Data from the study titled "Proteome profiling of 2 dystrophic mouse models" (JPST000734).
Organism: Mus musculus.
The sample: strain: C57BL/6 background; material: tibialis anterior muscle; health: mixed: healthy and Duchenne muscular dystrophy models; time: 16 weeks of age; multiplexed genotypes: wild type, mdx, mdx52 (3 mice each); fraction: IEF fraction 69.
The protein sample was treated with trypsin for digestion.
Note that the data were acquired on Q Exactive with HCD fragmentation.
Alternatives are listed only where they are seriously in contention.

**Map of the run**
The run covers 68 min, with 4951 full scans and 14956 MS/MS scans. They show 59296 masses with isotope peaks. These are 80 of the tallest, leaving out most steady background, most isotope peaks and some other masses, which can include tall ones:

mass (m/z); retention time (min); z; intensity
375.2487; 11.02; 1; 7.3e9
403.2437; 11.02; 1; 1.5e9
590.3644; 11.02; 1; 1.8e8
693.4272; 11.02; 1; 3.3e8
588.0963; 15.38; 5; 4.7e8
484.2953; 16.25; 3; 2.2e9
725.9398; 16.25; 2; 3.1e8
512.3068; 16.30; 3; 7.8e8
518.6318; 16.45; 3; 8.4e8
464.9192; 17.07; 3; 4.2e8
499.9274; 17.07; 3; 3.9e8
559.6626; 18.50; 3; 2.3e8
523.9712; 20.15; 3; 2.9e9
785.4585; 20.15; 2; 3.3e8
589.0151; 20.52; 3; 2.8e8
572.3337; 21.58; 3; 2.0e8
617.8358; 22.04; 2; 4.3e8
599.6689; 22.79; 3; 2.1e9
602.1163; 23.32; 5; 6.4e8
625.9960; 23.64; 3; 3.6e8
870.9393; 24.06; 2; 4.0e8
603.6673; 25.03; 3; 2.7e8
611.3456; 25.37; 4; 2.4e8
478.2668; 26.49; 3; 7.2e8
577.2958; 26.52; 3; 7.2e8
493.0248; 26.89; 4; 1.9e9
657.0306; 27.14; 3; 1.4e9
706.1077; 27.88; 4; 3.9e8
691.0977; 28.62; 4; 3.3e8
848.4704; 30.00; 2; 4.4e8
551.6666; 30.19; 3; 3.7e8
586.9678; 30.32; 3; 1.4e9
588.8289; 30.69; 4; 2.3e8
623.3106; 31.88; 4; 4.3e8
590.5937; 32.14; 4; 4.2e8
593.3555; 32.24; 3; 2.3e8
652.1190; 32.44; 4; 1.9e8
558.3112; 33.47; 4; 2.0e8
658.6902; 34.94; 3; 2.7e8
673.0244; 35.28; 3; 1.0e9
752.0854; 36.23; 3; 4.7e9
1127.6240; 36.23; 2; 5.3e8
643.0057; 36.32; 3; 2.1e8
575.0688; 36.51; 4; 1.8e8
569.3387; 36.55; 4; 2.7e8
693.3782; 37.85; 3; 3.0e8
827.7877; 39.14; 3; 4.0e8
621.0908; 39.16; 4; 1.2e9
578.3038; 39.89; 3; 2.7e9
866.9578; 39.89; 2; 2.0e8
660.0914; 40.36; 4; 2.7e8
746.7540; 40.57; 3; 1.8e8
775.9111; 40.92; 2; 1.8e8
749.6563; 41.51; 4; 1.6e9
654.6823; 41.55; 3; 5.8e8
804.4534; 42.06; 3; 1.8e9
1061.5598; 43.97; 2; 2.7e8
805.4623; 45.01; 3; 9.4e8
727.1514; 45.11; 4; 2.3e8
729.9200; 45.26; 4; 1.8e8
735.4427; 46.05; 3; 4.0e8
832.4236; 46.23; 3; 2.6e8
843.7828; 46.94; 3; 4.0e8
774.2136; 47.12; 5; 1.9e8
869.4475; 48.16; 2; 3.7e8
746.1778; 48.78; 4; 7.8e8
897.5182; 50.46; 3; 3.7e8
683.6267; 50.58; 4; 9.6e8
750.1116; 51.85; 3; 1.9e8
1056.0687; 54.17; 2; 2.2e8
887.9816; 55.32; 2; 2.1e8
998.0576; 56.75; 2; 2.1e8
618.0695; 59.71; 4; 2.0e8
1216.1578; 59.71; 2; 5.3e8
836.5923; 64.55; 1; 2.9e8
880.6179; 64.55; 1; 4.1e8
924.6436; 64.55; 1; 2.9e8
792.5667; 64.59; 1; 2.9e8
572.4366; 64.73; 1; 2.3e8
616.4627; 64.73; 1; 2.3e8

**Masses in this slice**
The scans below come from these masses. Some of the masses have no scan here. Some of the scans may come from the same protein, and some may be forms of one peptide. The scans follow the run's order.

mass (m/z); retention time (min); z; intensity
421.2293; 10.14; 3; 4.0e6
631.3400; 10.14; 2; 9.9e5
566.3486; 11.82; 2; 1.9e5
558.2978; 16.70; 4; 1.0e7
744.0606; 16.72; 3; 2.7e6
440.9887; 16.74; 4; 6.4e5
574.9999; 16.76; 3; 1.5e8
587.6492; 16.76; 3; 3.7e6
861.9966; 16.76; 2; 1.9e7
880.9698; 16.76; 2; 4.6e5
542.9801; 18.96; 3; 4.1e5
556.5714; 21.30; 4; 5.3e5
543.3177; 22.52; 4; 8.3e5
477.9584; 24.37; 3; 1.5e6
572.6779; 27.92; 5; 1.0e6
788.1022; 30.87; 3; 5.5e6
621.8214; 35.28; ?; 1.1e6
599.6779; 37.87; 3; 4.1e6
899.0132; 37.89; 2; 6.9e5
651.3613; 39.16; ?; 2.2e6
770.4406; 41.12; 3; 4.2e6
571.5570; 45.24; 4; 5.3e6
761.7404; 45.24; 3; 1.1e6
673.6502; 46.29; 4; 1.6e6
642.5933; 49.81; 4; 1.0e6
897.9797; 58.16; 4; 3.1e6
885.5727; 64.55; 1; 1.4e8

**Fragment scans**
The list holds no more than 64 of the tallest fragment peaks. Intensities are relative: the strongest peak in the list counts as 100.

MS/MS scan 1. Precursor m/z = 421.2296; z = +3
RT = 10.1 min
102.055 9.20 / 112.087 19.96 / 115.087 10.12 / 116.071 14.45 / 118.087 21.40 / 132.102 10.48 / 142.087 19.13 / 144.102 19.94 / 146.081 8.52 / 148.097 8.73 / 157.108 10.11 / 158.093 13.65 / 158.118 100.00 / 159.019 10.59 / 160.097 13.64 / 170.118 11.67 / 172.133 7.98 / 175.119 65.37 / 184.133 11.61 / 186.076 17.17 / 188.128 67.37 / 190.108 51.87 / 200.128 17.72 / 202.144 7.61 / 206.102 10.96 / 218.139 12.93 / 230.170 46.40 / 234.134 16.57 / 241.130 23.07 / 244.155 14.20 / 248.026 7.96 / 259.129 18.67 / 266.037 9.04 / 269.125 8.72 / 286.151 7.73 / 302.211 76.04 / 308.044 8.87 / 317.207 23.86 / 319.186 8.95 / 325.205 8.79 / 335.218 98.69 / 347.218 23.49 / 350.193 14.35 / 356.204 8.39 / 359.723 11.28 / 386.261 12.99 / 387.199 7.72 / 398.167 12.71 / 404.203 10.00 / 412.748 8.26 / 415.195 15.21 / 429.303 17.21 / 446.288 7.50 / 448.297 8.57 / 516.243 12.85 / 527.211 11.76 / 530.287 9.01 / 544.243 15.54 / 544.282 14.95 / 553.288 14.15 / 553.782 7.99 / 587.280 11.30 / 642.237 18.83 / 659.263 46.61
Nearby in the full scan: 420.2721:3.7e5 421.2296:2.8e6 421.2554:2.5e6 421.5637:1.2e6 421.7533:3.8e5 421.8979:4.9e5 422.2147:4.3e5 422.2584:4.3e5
What each peak is: y1 (175.12), y3^2 (302.21), y4^2 (359.72), y7^2 (553.29), b2 (286.15), b3 (415.20), b5 (659.26), b7^2 (544.28), y1-18 (157.11), y1-17 (158.09), b2-17 (269.13), b3-17 (398.17), b4-17 (527.21), b5-17 (642.24), a3 (387.20), Imm-E (102.06), Imm-R-17 (112.09), whole tag (230.17)
Possible peptides:
1) REEEDAK[TMT6plex]R, 99%
From: Troponin T, fast skeletal muscle (Tnnt3, Q9QZ47)

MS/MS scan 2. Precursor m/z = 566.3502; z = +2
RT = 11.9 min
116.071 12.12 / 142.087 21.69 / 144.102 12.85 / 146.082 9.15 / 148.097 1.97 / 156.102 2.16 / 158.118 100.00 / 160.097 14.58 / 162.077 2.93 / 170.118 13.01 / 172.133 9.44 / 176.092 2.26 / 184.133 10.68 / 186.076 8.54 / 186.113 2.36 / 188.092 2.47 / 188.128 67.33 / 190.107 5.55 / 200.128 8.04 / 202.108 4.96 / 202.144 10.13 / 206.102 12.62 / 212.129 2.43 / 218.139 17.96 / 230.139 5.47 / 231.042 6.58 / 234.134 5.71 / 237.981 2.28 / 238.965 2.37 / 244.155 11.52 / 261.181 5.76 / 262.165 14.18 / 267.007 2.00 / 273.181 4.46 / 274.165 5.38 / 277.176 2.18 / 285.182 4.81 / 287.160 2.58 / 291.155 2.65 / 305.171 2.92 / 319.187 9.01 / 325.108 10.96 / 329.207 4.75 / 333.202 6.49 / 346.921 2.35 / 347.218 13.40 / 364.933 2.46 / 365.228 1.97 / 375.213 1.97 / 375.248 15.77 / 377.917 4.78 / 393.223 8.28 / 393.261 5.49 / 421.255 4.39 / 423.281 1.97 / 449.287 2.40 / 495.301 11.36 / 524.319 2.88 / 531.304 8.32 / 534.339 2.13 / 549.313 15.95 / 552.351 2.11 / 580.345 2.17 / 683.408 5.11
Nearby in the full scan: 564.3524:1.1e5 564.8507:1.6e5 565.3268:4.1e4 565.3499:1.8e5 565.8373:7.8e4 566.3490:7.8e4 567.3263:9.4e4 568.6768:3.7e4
What each peak is: -
Possible peptides: no reliable match

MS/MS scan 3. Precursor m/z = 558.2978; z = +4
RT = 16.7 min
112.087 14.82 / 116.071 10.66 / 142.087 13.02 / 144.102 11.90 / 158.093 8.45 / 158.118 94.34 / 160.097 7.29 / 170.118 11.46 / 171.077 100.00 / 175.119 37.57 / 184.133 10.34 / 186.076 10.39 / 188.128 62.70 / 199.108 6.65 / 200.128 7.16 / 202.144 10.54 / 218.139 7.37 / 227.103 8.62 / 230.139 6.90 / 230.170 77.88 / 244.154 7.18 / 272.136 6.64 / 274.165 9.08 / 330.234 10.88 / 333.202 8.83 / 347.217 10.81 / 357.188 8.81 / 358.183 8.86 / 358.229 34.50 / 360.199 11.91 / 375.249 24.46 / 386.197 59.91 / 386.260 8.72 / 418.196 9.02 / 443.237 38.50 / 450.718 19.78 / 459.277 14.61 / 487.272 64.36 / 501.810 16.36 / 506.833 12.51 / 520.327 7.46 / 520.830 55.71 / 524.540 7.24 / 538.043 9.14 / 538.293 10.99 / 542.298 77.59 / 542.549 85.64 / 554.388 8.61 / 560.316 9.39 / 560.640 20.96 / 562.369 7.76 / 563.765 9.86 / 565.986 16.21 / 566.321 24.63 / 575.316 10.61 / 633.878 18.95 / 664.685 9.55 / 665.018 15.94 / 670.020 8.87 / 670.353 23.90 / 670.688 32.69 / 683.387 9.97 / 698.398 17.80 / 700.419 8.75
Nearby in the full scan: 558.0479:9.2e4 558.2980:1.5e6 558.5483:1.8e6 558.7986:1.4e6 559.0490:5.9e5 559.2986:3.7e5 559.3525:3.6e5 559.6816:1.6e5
What each peak is: y1 (175.12), y3 (360.20), y7^2 (418.20), b1 (358.23), b2 (487.27), b4 (683.39), b5^2 (520.83), b7^2 (633.88), b8^2 (698.40), b11^3 (575.32), y1-17 (158.09), y2-17 (272.14), y4-64 (443.24), y7-64^2 (386.20), a1 (330.23), a2 (459.28), p-64^4 (542.30), internal PVK[TMT6plex] (554.39), Imm-R-17 (112.09), whole tag (230.17), p-64^4 isotope (542.55)
Possible peptides:
1) [TMT6plex]-QEPVK[TMT6plex]PEEGRDM[Oxidation]ANR, 99%
From: Transforming protein RhoA (Rhoa, Q9QUI0)

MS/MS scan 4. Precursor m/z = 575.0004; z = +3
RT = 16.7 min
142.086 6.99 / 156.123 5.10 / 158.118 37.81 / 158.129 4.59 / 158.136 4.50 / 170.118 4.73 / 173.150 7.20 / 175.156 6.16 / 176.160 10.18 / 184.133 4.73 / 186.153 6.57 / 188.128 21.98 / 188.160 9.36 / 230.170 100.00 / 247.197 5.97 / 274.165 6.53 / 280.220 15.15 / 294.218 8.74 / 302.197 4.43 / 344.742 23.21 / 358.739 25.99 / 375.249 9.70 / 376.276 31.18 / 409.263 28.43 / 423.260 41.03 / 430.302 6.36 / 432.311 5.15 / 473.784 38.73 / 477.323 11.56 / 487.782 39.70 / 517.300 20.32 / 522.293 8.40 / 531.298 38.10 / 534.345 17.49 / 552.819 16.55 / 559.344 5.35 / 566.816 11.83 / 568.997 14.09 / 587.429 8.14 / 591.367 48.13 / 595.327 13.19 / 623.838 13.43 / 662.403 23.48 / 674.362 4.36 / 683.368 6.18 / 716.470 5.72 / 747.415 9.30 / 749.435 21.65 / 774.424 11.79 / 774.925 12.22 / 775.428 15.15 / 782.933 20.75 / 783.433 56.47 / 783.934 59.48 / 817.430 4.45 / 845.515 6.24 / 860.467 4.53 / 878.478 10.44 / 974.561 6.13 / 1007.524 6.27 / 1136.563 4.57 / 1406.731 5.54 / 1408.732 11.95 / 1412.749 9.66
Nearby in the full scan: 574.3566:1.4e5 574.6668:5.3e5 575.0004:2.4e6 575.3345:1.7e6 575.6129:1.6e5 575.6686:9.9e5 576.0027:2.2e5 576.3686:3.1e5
What each peak is: y1 (376.28), y2 (477.32), y3 (534.35), y4 (591.37), y5 (662.40), y6 (749.44), y7 (878.48), y8 (1007.52), y9 (1136.56), b1 (587.43), b1^2 (294.22), b2 (716.47), b2^2 (358.74), b3 (845.52), b3^2 (423.26), b4 (974.56), b4^2 (487.78), b5^2 (531.30), b6^2 (566.82), b7^2 (595.33), b8^2 (623.84), b9^2 (674.36), y7-18 (860.47), b5-18^2 (522.29), p-18^3 (569.00), whole tag (230.17)
Possible peptides:
1) [TMT6plex]-K[TMT6plex]EEESAGGTK[TMT6plex], 99%
From: NEDD8-conjugating enzyme Ubc12 (Ube2m, P61082)

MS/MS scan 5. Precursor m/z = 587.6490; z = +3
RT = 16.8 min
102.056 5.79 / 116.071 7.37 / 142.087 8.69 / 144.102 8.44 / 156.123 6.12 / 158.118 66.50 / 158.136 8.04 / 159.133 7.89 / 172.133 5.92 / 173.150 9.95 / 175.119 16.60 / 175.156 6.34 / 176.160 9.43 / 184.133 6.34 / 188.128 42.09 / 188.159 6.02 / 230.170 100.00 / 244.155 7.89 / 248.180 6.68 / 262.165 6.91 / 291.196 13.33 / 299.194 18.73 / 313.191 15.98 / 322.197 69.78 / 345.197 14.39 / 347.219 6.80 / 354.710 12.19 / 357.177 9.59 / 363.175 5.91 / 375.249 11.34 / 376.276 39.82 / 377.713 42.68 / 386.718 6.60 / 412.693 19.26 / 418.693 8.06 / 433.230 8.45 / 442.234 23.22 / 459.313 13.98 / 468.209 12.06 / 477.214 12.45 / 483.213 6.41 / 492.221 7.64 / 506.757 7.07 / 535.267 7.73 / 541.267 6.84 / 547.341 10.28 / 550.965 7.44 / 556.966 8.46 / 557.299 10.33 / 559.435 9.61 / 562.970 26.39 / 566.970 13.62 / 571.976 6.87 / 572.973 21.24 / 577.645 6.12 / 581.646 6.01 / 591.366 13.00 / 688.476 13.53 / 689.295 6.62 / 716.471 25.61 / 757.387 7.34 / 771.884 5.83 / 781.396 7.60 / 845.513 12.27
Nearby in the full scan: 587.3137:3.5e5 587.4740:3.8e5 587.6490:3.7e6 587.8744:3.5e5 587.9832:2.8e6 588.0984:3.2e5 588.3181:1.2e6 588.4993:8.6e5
Compared with scan 4, this peptide measures about 37.95 Da heavier. Recurring here: that scan's y1 and y4. Shifted by that mass, divided by the ion's charge: that scan's b2^2 to 377.71, b3^2 to 442.23, b4^2 to 506.76.
What each peak is: y1 (376.28), y4 (591.37), b2^2 (377.71), b3^2 (442.23), b4^2 (506.76), y2-18 (459.31), b3-18^2 (433.23), b5-18^2 (541.27), a1 (559.44), p-18^3 (581.65), Imm-E (102.06), whole tag (230.17)
Possible peptides:
1) [TMT6plex]-K[TMT6plex]EEESAGGTK[TMT6plex] + a calcium ion in place of two protons (+37.947 Da) (site open), 90%
From: NEDD8-conjugating enzyme Ubc12 (Ube2m, P61082)

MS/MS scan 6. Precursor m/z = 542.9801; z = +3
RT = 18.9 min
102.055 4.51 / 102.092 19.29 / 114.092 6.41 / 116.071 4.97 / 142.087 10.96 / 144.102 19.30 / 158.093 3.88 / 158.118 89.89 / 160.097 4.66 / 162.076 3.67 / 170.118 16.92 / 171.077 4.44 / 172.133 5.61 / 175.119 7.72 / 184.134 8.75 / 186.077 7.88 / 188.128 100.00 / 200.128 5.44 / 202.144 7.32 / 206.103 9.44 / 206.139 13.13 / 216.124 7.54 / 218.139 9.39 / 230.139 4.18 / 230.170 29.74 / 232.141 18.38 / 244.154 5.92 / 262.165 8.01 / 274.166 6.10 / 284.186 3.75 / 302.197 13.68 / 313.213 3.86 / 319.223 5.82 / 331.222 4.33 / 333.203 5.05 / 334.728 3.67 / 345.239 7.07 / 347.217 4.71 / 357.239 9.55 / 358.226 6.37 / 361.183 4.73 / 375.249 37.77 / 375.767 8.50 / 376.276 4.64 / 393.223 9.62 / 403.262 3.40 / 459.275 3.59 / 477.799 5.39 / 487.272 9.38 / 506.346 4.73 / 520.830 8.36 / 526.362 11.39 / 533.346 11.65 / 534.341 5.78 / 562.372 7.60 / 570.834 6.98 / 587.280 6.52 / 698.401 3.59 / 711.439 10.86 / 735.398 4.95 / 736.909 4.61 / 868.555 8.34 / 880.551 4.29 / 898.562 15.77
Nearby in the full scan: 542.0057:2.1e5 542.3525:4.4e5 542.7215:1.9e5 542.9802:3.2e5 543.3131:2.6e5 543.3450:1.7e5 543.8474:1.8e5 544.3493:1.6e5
Against scan 3, the neutral mass is about 603.24 Da lighter. Recurring here: that scan's b1, b2, b5^2, b8^2 and y1.
What each peak is: y1 (175.12), y2 (232.14), y3 (361.18), y5 (587.28), y8^2 (570.83), b1 (358.23), b2 (487.27), b5^2 (520.83), b8^2 (698.40), y1-17 (158.09), a2 (459.28), Imm-E (102.06), whole tag (230.17)
Possible peptides:
1) [TMT6plex]-QEPVK[TMT6plex]PEEGR, 90%
From: Transforming protein RhoA (Rhoa, Q9QUI0)

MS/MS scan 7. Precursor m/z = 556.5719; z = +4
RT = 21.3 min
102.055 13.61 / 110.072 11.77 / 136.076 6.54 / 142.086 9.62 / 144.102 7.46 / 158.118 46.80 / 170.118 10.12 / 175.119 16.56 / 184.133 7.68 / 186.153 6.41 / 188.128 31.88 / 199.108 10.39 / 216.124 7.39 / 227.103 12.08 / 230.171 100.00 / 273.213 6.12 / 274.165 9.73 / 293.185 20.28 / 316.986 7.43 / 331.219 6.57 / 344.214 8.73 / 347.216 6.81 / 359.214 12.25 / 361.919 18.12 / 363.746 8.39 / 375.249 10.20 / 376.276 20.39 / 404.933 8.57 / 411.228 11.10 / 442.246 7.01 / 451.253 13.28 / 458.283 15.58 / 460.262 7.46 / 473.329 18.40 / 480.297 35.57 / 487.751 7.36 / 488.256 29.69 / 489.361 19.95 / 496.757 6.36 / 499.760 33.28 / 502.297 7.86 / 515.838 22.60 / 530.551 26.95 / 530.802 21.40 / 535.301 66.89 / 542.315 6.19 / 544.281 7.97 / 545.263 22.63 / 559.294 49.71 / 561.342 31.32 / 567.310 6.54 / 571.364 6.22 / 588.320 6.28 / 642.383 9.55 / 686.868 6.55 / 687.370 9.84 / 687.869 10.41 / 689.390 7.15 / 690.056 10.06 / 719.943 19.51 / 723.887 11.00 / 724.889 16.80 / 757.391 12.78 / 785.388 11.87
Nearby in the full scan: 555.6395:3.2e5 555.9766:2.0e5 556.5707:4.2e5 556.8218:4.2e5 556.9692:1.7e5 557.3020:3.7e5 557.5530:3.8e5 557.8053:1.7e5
What each peak is: y1 (376.28), y2 (473.33), y4^2 (363.75), y5^3 (361.92), y6^3 (404.93), y8^2 (719.94), y8^3 (480.30), b1 (359.21), b2 (488.26), b3 (559.29), b5 (785.39), a1 (331.22), a2 (460.26), a5 (757.39), Imm-E (102.06), whole tag (230.17)
Possible peptides:
1) [TMT6plex]-EEAPEPEEK[TMT6plex]PRPK[TMT6plex], 99%
From: a variant or close relative of Troponin T, fast skeletal muscle (Tnnt3, Q9QZ47)

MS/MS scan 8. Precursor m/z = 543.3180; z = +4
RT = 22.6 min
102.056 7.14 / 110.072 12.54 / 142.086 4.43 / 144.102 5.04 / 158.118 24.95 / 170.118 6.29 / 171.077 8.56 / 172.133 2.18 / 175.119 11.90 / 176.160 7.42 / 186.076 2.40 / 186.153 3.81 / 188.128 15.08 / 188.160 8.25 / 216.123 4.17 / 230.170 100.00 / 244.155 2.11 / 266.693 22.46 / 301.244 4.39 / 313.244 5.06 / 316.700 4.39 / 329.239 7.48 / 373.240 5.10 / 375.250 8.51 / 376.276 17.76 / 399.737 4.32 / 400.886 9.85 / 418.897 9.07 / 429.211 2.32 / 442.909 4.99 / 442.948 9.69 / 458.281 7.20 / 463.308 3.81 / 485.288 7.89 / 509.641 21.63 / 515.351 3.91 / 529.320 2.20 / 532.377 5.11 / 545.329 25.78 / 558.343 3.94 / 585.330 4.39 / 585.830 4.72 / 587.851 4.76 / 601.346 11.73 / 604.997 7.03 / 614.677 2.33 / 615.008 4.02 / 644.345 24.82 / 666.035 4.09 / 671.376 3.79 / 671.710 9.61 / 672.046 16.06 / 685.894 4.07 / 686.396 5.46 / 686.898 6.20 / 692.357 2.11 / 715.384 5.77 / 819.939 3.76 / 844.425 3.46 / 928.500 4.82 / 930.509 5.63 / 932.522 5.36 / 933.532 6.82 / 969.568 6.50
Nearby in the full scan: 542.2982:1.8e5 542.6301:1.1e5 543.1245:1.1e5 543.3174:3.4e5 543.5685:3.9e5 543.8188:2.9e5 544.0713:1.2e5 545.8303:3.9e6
What each peak is: y1 (376.28), y2 (532.38), y2^2 (266.69), y7 (969.57), y7^2 (485.29), y8^3 (442.95), y10^3 (509.64), y13^3 (614.68), b1 (329.24), b2 (458.28), b3 (529.32), b4 (644.35), b5 (715.38), b6 (844.43), b7^2 (601.35), b12^2 (819.94), y2-17 (515.35), y5-17^2 (399.74), a1 (301.24), internal AEK[TMT6plex] (558.34), Imm-E (102.06), whole tag (230.17), y13^3 isotope (615.01)
Possible peptides:
1) [TMT6plex]-VEADAEK[TMT6plex]PGPADRK[TMT6plex], 99%
From: Rho guanine nucleotide exchange factor 1 (Arhgef1, Q61210)

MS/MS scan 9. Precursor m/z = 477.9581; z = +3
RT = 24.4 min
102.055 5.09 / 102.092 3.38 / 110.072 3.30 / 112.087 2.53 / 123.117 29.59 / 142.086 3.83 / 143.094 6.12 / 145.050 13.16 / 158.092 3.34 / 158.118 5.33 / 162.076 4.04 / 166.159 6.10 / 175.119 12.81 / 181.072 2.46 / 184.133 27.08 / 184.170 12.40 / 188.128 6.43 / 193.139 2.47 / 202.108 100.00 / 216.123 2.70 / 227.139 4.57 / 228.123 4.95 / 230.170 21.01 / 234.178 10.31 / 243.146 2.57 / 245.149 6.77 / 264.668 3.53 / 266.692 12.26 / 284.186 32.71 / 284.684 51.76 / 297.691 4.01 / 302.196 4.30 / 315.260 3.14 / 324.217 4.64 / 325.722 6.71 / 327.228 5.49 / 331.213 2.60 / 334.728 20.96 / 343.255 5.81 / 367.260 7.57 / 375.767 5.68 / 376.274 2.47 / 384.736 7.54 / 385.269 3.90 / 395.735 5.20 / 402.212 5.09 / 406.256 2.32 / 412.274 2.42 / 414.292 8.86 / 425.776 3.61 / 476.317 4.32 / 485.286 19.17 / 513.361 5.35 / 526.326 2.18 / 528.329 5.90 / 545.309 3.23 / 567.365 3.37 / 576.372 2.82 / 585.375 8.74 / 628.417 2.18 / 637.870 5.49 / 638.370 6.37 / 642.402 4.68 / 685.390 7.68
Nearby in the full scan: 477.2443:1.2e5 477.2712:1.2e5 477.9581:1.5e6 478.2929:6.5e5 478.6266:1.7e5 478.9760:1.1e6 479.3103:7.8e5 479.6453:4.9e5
What each peak is: y1 (175.12), y2^2 (266.69), y3^2 (331.21), y4^2 (395.74), y7^2 (545.31), b1 (343.26), b2 (414.29), b3 (513.36), b4 (642.40), y1-17 (158.09), a1 (315.26), Imm-E (102.06), Imm-R-17 (112.09), whole tag (230.17)
Possible peptides:
1) [TMT6plex]-IAVEEEK[TMT6plex]R, 90%
From: 40S small subunit processome assembly factor 1 (Fsaf1, Q8CIL4)

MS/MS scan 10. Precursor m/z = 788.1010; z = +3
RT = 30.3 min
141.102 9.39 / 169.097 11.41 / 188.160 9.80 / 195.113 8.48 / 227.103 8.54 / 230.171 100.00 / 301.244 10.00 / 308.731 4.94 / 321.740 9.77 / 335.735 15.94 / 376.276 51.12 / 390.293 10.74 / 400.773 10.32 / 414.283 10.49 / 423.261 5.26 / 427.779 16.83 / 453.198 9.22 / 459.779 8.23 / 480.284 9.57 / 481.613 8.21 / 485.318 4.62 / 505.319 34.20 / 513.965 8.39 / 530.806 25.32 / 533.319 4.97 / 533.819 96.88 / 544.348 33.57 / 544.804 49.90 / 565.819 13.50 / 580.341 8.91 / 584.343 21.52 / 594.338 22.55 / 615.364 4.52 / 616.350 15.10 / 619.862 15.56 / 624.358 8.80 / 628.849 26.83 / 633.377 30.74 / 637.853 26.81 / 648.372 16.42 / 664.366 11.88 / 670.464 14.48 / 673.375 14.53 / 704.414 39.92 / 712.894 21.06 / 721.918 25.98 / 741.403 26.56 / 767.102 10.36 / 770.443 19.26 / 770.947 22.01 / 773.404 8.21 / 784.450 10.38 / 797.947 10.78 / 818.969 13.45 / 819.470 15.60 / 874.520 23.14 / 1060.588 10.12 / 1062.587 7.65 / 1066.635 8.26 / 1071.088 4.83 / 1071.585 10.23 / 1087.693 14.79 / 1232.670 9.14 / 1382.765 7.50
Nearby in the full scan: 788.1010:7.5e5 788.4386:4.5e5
What each peak is: y1 (376.28), y2 (505.32), y3 (633.38), y4 (704.41), y6 (874.52), y8 (1060.59), y10 (1232.67), b4^2 (459.78), b6^2 (565.82), b11^2 (773.40), y3-18 (615.36), b2-64 (670.46), b6-64 (1066.64), whole tag (230.17)
Possible peptides:
1) [TMT6plex]-M[Oxidation]K[TMT6plex]PSPDTAGEGLAQEK[TMT6plex], 99%
From: Cardiac-enriched FHL2-interacting protein (CEFIP, D3Z1D3)

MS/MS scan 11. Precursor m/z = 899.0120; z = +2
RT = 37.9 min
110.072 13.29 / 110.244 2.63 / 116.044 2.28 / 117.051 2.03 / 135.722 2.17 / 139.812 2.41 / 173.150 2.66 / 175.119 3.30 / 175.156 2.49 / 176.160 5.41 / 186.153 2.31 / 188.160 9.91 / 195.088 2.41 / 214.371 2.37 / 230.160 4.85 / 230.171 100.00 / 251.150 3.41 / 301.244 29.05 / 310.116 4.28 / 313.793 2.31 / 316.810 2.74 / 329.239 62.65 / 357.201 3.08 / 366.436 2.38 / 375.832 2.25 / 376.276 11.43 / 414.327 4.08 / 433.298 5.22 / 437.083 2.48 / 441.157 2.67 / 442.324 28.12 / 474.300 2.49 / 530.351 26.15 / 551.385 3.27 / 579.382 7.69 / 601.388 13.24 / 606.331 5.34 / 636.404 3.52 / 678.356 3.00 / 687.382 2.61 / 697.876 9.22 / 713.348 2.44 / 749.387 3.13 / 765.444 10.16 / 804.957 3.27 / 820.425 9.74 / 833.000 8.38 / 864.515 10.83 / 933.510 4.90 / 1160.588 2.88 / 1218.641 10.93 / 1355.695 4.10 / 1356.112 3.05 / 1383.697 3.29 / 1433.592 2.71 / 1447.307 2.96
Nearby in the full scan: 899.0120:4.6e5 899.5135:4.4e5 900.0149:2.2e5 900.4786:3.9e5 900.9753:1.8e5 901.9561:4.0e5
What each peak is: y3 (606.33), y4 (749.39), y5 (820.43), y6 (933.51), y9 (1218.64), y10 (1355.70), y10^2 (678.36), b1 (329.24), b2 (442.32), b3 (579.38), b4 (636.40), b5 (765.44), b6 (864.52), a1 (301.24), a2 (414.33), a3 (551.39), internal HG (195.09), internal LH (251.15), Imm-H (110.07), whole tag (230.17)
Possible peptides:
1) [TMT6plex]-VLHGEVIAE[Methyl]K[TMT6plex]DD, 90%
From: Very-long-chain (3R)-3-hydroxyacyl-CoA dehydratase 1 (Hacd1, Q9QY80)

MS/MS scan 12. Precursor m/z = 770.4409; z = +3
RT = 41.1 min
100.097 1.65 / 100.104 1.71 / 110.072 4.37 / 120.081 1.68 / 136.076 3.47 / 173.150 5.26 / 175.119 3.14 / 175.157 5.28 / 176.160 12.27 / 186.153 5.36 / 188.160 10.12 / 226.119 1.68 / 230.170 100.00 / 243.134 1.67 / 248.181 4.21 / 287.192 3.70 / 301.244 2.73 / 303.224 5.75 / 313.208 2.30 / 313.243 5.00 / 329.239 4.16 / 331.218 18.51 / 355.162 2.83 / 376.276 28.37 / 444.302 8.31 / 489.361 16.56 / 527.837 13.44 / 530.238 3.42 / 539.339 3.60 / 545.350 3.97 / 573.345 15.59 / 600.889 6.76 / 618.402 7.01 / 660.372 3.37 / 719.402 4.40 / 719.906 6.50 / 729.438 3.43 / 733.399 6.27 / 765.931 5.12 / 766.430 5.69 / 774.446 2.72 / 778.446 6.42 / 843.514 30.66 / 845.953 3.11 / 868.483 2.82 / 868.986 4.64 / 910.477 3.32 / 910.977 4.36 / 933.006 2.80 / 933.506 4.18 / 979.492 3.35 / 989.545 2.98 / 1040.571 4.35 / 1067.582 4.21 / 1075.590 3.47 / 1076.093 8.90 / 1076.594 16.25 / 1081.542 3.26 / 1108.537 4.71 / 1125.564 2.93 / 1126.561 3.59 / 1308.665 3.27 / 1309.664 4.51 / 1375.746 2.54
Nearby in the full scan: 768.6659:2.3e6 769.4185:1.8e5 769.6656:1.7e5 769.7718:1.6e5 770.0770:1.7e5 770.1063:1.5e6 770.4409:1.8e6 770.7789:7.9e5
What each peak is: y1 (175.12), b1 (331.22), b2 (444.30), b14^2 (933.01), b15^2 (989.55), y2-18 (313.21), y14-18^2 (845.95), a1 (303.22), Imm-H (110.07), whole tag (230.17), b14^2 isotope (933.51)
Possible peptides:
1) [TMT6plex]-TLREQGVEEHETLLLRR with an M+1 precursor, 60%
From: Talin-1 (Tln1, P26039), if the peptide is right

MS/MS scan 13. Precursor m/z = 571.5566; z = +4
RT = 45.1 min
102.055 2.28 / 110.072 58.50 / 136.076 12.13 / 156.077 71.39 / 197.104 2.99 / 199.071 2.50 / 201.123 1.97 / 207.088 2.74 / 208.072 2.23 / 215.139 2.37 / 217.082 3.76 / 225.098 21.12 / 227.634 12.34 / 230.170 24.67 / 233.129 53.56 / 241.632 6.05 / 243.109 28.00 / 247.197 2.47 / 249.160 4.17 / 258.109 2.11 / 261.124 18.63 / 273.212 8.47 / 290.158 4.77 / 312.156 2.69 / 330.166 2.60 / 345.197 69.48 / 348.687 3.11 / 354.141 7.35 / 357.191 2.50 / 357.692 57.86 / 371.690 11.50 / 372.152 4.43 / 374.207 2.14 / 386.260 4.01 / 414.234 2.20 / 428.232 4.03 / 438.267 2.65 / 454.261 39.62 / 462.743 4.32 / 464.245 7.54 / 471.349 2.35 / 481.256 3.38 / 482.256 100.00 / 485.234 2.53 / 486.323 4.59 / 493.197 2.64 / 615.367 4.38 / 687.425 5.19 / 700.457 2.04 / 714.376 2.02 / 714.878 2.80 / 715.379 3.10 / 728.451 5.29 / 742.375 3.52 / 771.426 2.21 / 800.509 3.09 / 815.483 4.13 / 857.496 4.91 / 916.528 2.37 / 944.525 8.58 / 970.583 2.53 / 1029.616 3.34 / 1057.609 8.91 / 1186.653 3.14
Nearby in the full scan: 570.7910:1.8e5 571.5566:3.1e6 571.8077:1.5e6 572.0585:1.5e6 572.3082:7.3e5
What each peak is: y1 (156.08), y2 (243.11), y3 (372.15), y4 (485.23), y10^2 (714.88), b1 (345.20), b2 (482.26), b2^2 (241.63), b3^2 (290.16), b4 (742.38), b4^2 (371.69), b5^2 (428.23), y2-18 (225.10), y3-18 (354.14), b2-18 (464.25), b6-18^2 (462.74), a2 (454.26), a4 (714.38), internal SE-18 (199.07), internal IS (201.12), internal SE (217.08), internal PY-28 (233.13), internal QE (258.11), internal PY (261.12), internal ISE-18 (312.16), internal ISE (330.17), internal PYI (374.21), internal IK[TMT6plex] (471.35), internal K[TMT6plex]Q (486.32), internal K[TMT6plex]QE (615.37), internal SEIK[TMT6plex] (687.43), internal EIK[TMT6plex]Q (728.45), Imm-E (102.06), Imm-H (110.07), Imm-Y (136.08), whole tag (230.17), y10^2 isotope (715.38)
Possible peptides:
1) [TMT6plex]-DHPYISEIK[TMT6plex]QEIESH, 99%
From: N-lysine methyltransferase SMYD2 (Smyd2, Q8R5A0)

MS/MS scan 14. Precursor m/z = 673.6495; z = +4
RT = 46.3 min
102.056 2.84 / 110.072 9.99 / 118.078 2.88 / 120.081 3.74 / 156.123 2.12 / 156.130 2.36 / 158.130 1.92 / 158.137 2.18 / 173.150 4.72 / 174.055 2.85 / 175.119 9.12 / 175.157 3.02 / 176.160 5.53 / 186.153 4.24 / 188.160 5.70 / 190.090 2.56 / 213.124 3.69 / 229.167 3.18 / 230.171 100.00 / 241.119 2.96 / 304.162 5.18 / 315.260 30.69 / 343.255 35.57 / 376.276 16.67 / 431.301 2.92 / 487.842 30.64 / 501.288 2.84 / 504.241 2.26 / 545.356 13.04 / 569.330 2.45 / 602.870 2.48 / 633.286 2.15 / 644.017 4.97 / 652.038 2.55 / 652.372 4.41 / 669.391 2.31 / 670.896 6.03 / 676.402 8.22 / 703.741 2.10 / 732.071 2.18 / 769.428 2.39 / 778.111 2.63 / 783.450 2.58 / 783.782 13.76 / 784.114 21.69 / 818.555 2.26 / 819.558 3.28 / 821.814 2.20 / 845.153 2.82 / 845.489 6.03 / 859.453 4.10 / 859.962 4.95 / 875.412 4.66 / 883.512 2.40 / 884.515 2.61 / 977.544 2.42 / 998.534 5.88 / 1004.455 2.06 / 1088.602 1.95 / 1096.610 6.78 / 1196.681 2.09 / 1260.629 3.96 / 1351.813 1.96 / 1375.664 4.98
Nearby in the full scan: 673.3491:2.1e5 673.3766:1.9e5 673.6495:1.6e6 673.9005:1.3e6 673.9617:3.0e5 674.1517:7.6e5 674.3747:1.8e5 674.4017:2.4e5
What each peak is: y1 (376.28), y3^2 (431.30), y4^2 (487.84), y5^2 (545.36), y6^2 (602.87), y7^2 (676.40), y9^2 (783.45), y12^3 (703.74), y14^3 (783.78), b1 (343.26), b5 (769.43), b8^2 (670.90), b11^2 (859.45), a1 (315.26), p-17^4 (669.39), internal PE[Methyl]GEK[TMT6plex]V (883.51), Imm-E (102.06), Imm-F (120.08), whole tag (230.17), y14^3 isotope (784.11), b11^2 isotope (859.96), internal PE[Methyl]GEK[TMT6plex]V isotope (884.52)
Possible peptides:
1) [TMT6plex]-IPE[Methyl]GEK[TMT6plex]VDFDDIQK[TMT6plex]K[TMT6plex], 45%
2) [TMT6plex]-IPEGE[Methyl]K[TMT6plex]VDFDDIQK[TMT6plex]K[TMT6plex], 45%
These differ only in where the modification sits.
From: Troponin T, fast skeletal muscle (Tnnt3, Q9QZ47)

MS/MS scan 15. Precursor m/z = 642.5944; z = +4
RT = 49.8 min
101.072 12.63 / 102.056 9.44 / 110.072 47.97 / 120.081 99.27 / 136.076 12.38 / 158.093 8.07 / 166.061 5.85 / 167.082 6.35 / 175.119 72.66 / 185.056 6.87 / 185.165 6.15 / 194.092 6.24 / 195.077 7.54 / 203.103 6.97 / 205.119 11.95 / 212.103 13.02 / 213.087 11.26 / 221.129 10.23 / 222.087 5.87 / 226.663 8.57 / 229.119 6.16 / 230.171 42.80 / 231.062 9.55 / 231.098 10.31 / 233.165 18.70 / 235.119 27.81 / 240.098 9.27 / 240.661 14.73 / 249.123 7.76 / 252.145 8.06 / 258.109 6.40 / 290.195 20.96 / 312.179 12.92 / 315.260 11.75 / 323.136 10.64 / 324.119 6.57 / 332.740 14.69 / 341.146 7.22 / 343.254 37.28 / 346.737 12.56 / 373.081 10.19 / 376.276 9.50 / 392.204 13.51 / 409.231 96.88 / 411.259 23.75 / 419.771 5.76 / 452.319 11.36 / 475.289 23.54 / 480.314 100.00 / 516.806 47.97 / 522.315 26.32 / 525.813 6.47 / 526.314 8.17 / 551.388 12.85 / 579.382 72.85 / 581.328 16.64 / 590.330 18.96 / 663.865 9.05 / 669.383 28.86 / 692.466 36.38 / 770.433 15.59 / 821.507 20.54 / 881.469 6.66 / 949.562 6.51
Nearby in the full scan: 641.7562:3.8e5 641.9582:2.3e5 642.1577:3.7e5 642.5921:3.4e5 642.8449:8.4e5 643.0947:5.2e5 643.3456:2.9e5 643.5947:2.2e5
What each peak is: y1 (175.12), y2 (312.18), y3 (409.23), y3^2 (205.12), y4 (522.32), y5 (669.38), y6 (770.43), b1 (343.25), b2 (480.31), b2^2 (240.66), b3 (579.38), b3^2 (290.20), b4 (692.47), b4^2 (346.74), b5 (821.51), b5^2 (411.26), b6 (949.56), b6^2 (475.29), b7^2 (525.81), b8^2 (590.33), b9^2 (663.87), y1-17 (158.09), y3-17 (392.20), y7-17 (881.47), b7-18^2 (516.81), b8-18^2 (581.33), a1 (315.26), a2 (452.32), a3 (551.39), internal TE-28 (203.10), internal TE-18 (213.09), internal TF-28 (221.13), internal ID (229.12), internal DD (231.06), internal TE (231.10), internal PH (235.12), internal EQ-18 (240.10), internal TF (249.12), internal EQ (258.11), Imm-Q (101.07), Imm-E (102.06), Imm-H (110.07), Imm-F (120.08), whole tag (230.17), b7^2 isotope (526.31)
Possible peptides:
1) [TMT6plex]-IHVIEQTEFIDDQTFLPHR, 99%
From: Rho GTPase-activating protein 5 (Arhgap5, P97393)

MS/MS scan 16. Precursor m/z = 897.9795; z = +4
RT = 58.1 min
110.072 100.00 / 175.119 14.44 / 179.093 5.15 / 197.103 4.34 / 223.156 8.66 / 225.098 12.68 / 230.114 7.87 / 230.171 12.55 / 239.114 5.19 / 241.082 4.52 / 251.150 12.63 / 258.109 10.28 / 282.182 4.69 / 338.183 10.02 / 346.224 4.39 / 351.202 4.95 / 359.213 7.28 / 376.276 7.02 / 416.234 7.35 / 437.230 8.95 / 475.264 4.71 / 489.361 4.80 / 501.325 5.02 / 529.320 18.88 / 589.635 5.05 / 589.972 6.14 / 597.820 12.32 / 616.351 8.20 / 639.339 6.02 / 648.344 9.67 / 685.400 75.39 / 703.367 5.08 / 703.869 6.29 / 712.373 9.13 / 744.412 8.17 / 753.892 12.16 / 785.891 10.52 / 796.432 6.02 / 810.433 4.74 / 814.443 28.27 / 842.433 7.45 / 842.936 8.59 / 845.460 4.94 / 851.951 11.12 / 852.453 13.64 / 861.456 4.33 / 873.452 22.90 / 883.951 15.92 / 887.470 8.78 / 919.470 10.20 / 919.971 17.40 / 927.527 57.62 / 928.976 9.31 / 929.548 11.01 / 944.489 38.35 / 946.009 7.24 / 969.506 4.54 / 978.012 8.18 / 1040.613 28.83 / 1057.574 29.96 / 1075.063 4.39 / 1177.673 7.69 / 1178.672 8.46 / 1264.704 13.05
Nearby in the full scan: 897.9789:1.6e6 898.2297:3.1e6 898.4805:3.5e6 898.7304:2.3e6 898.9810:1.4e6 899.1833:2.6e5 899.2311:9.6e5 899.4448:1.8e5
What each peak is: y1 (175.12), y5 (475.26), y7 (685.40), y8 (814.44), y9 (927.53), y10 (1040.61), y11 (1177.67), y12 (1264.70), b1 (359.21), b2 (416.23), b3 (529.32), b4 (616.35), b5 (744.41), b6 (873.45), b7 (944.49), b8 (1057.57), b9^2 (597.82), b10^2 (648.34), b11^2 (712.37), b12^2 (785.89), b13^2 (842.43), b16^2 (978.01), y8-18 (796.43), y20-17^2 (1075.06), b10-18^2 (639.34), b11-18^2 (703.37), b14-18^2 (883.95), b15-18^2 (919.47), b15-17^2 (919.97), b16-17^2 (969.51), a3 (501.33), a6 (845.46), internal SH-28 (197.10), internal LH-28 (223.16), internal SH (225.10), internal TQ (230.11), internal HT (239.11), internal LH (251.15), internal QE (258.11), internal PLA (282.18), internal ISH (338.18), Imm-H (110.07), whole tag (230.17), b11-18^2 isotope (703.87), b13^2 isotope (842.94), y11 isotope (1178.67)
Possible peptides:
1) [TMT6plex]-EGISQEALHTQM[Oxidation]LTAVQEISHLIEPLASAAR, 99%
From: Talin-1 (Tln1, P26039)

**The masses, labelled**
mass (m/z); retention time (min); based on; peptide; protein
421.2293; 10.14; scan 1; REEEDAK[TMT6plex]R; Tnnt3
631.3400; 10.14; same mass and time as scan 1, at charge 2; REEEDAK[TMT6plex]R; Tnnt3
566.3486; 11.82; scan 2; unknown; -
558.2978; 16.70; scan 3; [TMT6plex]-QEPVK[TMT6plex]PEEGRDM[Oxidation]ANR; Rhoa
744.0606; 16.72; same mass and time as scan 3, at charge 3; [TMT6plex]-QEPVK[TMT6plex]PEEGRDM[Oxidation]ANR; Rhoa
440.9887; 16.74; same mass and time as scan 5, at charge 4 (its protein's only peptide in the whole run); [TMT6plex]-K[TMT6plex]EEESAGGTK[TMT6plex] plus a calcium ion in place of two protons (+37.947 Da), site not determined; Ube2m (rests on one peptide)
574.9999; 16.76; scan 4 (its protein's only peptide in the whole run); [TMT6plex]-K[TMT6plex]EEESAGGTK[TMT6plex]; Ube2m (rests on one peptide)
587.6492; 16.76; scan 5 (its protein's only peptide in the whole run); [TMT6plex]-K[TMT6plex]EEESAGGTK[TMT6plex] with a calcium ion in place of two protons (+37.947 Da); the site is not settled; Ube2m (rests on one peptide)
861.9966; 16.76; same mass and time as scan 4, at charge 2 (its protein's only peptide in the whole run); [TMT6plex]-K[TMT6plex]EEESAGGTK[TMT6plex]; Ube2m (rests on one peptide)
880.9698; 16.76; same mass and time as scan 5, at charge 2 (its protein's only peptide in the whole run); [TMT6plex]-K[TMT6plex]EEESAGGTK[TMT6plex] with a calcium ion in place of two protons (+37.947 Da) (unlocalised); Ube2m (rests on one peptide)
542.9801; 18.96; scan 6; [TMT6plex]-QEPVK[TMT6plex]PEEGR; Rhoa
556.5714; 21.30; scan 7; [TMT6plex]-EEAPEPEEK[TMT6plex]PRPK[TMT6plex]; a variant or close relative of Tnnt3
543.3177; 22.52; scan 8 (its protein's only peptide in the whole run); [TMT6plex]-VEADAEK[TMT6plex]PGPADRK[TMT6plex]; Arhgef1 (rests on one peptide)
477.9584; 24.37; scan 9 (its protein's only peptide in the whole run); [TMT6plex]-IAVEEEK[TMT6plex]R; Fsaf1 (rests on one peptide)
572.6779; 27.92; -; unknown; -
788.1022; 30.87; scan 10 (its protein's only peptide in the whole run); [TMT6plex]-M[Oxidation]K[TMT6plex]PSPDTAGEGLAQEK[TMT6plex]; CEFIP (rests on one peptide)
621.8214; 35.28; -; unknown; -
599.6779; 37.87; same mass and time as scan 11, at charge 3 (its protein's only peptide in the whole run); [TMT6plex]-VLHGEVIAE[Methyl]K[TMT6plex]DD; Hacd1 (rests on one peptide)
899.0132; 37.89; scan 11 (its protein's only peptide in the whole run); [TMT6plex]-VLHGEVIAE[Methyl]K[TMT6plex]DD; Hacd1 (rests on one peptide)
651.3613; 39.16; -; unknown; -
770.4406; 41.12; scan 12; [TMT6plex]-TLREQGVEEHETLLLRR with an M+1 precursor (uncertain); Tln1, if the peptide is right
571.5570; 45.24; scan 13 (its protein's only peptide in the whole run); [TMT6plex]-DHPYISEIK[TMT6plex]QEIESH; Smyd2 (rests on one peptide)
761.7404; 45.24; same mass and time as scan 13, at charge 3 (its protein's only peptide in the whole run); [TMT6plex]-DHPYISEIK[TMT6plex]QEIESH; Smyd2 (rests on one peptide)
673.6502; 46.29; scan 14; [TMT6plex]-IPE[Methyl]GEK[TMT6plex]VDFDDIQK[TMT6plex]K[TMT6plex] (site uncertain); Tnnt3
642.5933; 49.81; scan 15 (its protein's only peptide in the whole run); [TMT6plex]-IHVIEQTEFIDDQTFLPHR; Arhgap5 (rests on one peptide)
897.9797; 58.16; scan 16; [TMT6plex]-EGISQEALHTQM[Oxidation]LTAVQEISHLIEPLASAAR; Tln1
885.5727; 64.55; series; likely an ethoxylated polymer, in a series with steps of C2H4O; -

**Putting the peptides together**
- Scans 1, 7 and 14: 3 peptides of Troponin T, fast skeletal muscle (Tnnt3, Q9QZ47) or of its close relatives.
- Scans 3 and 6: 2 peptides of Transforming protein RhoA (Rhoa, Q9QUI0). These scans cover residues 136-150 of its 193 residues.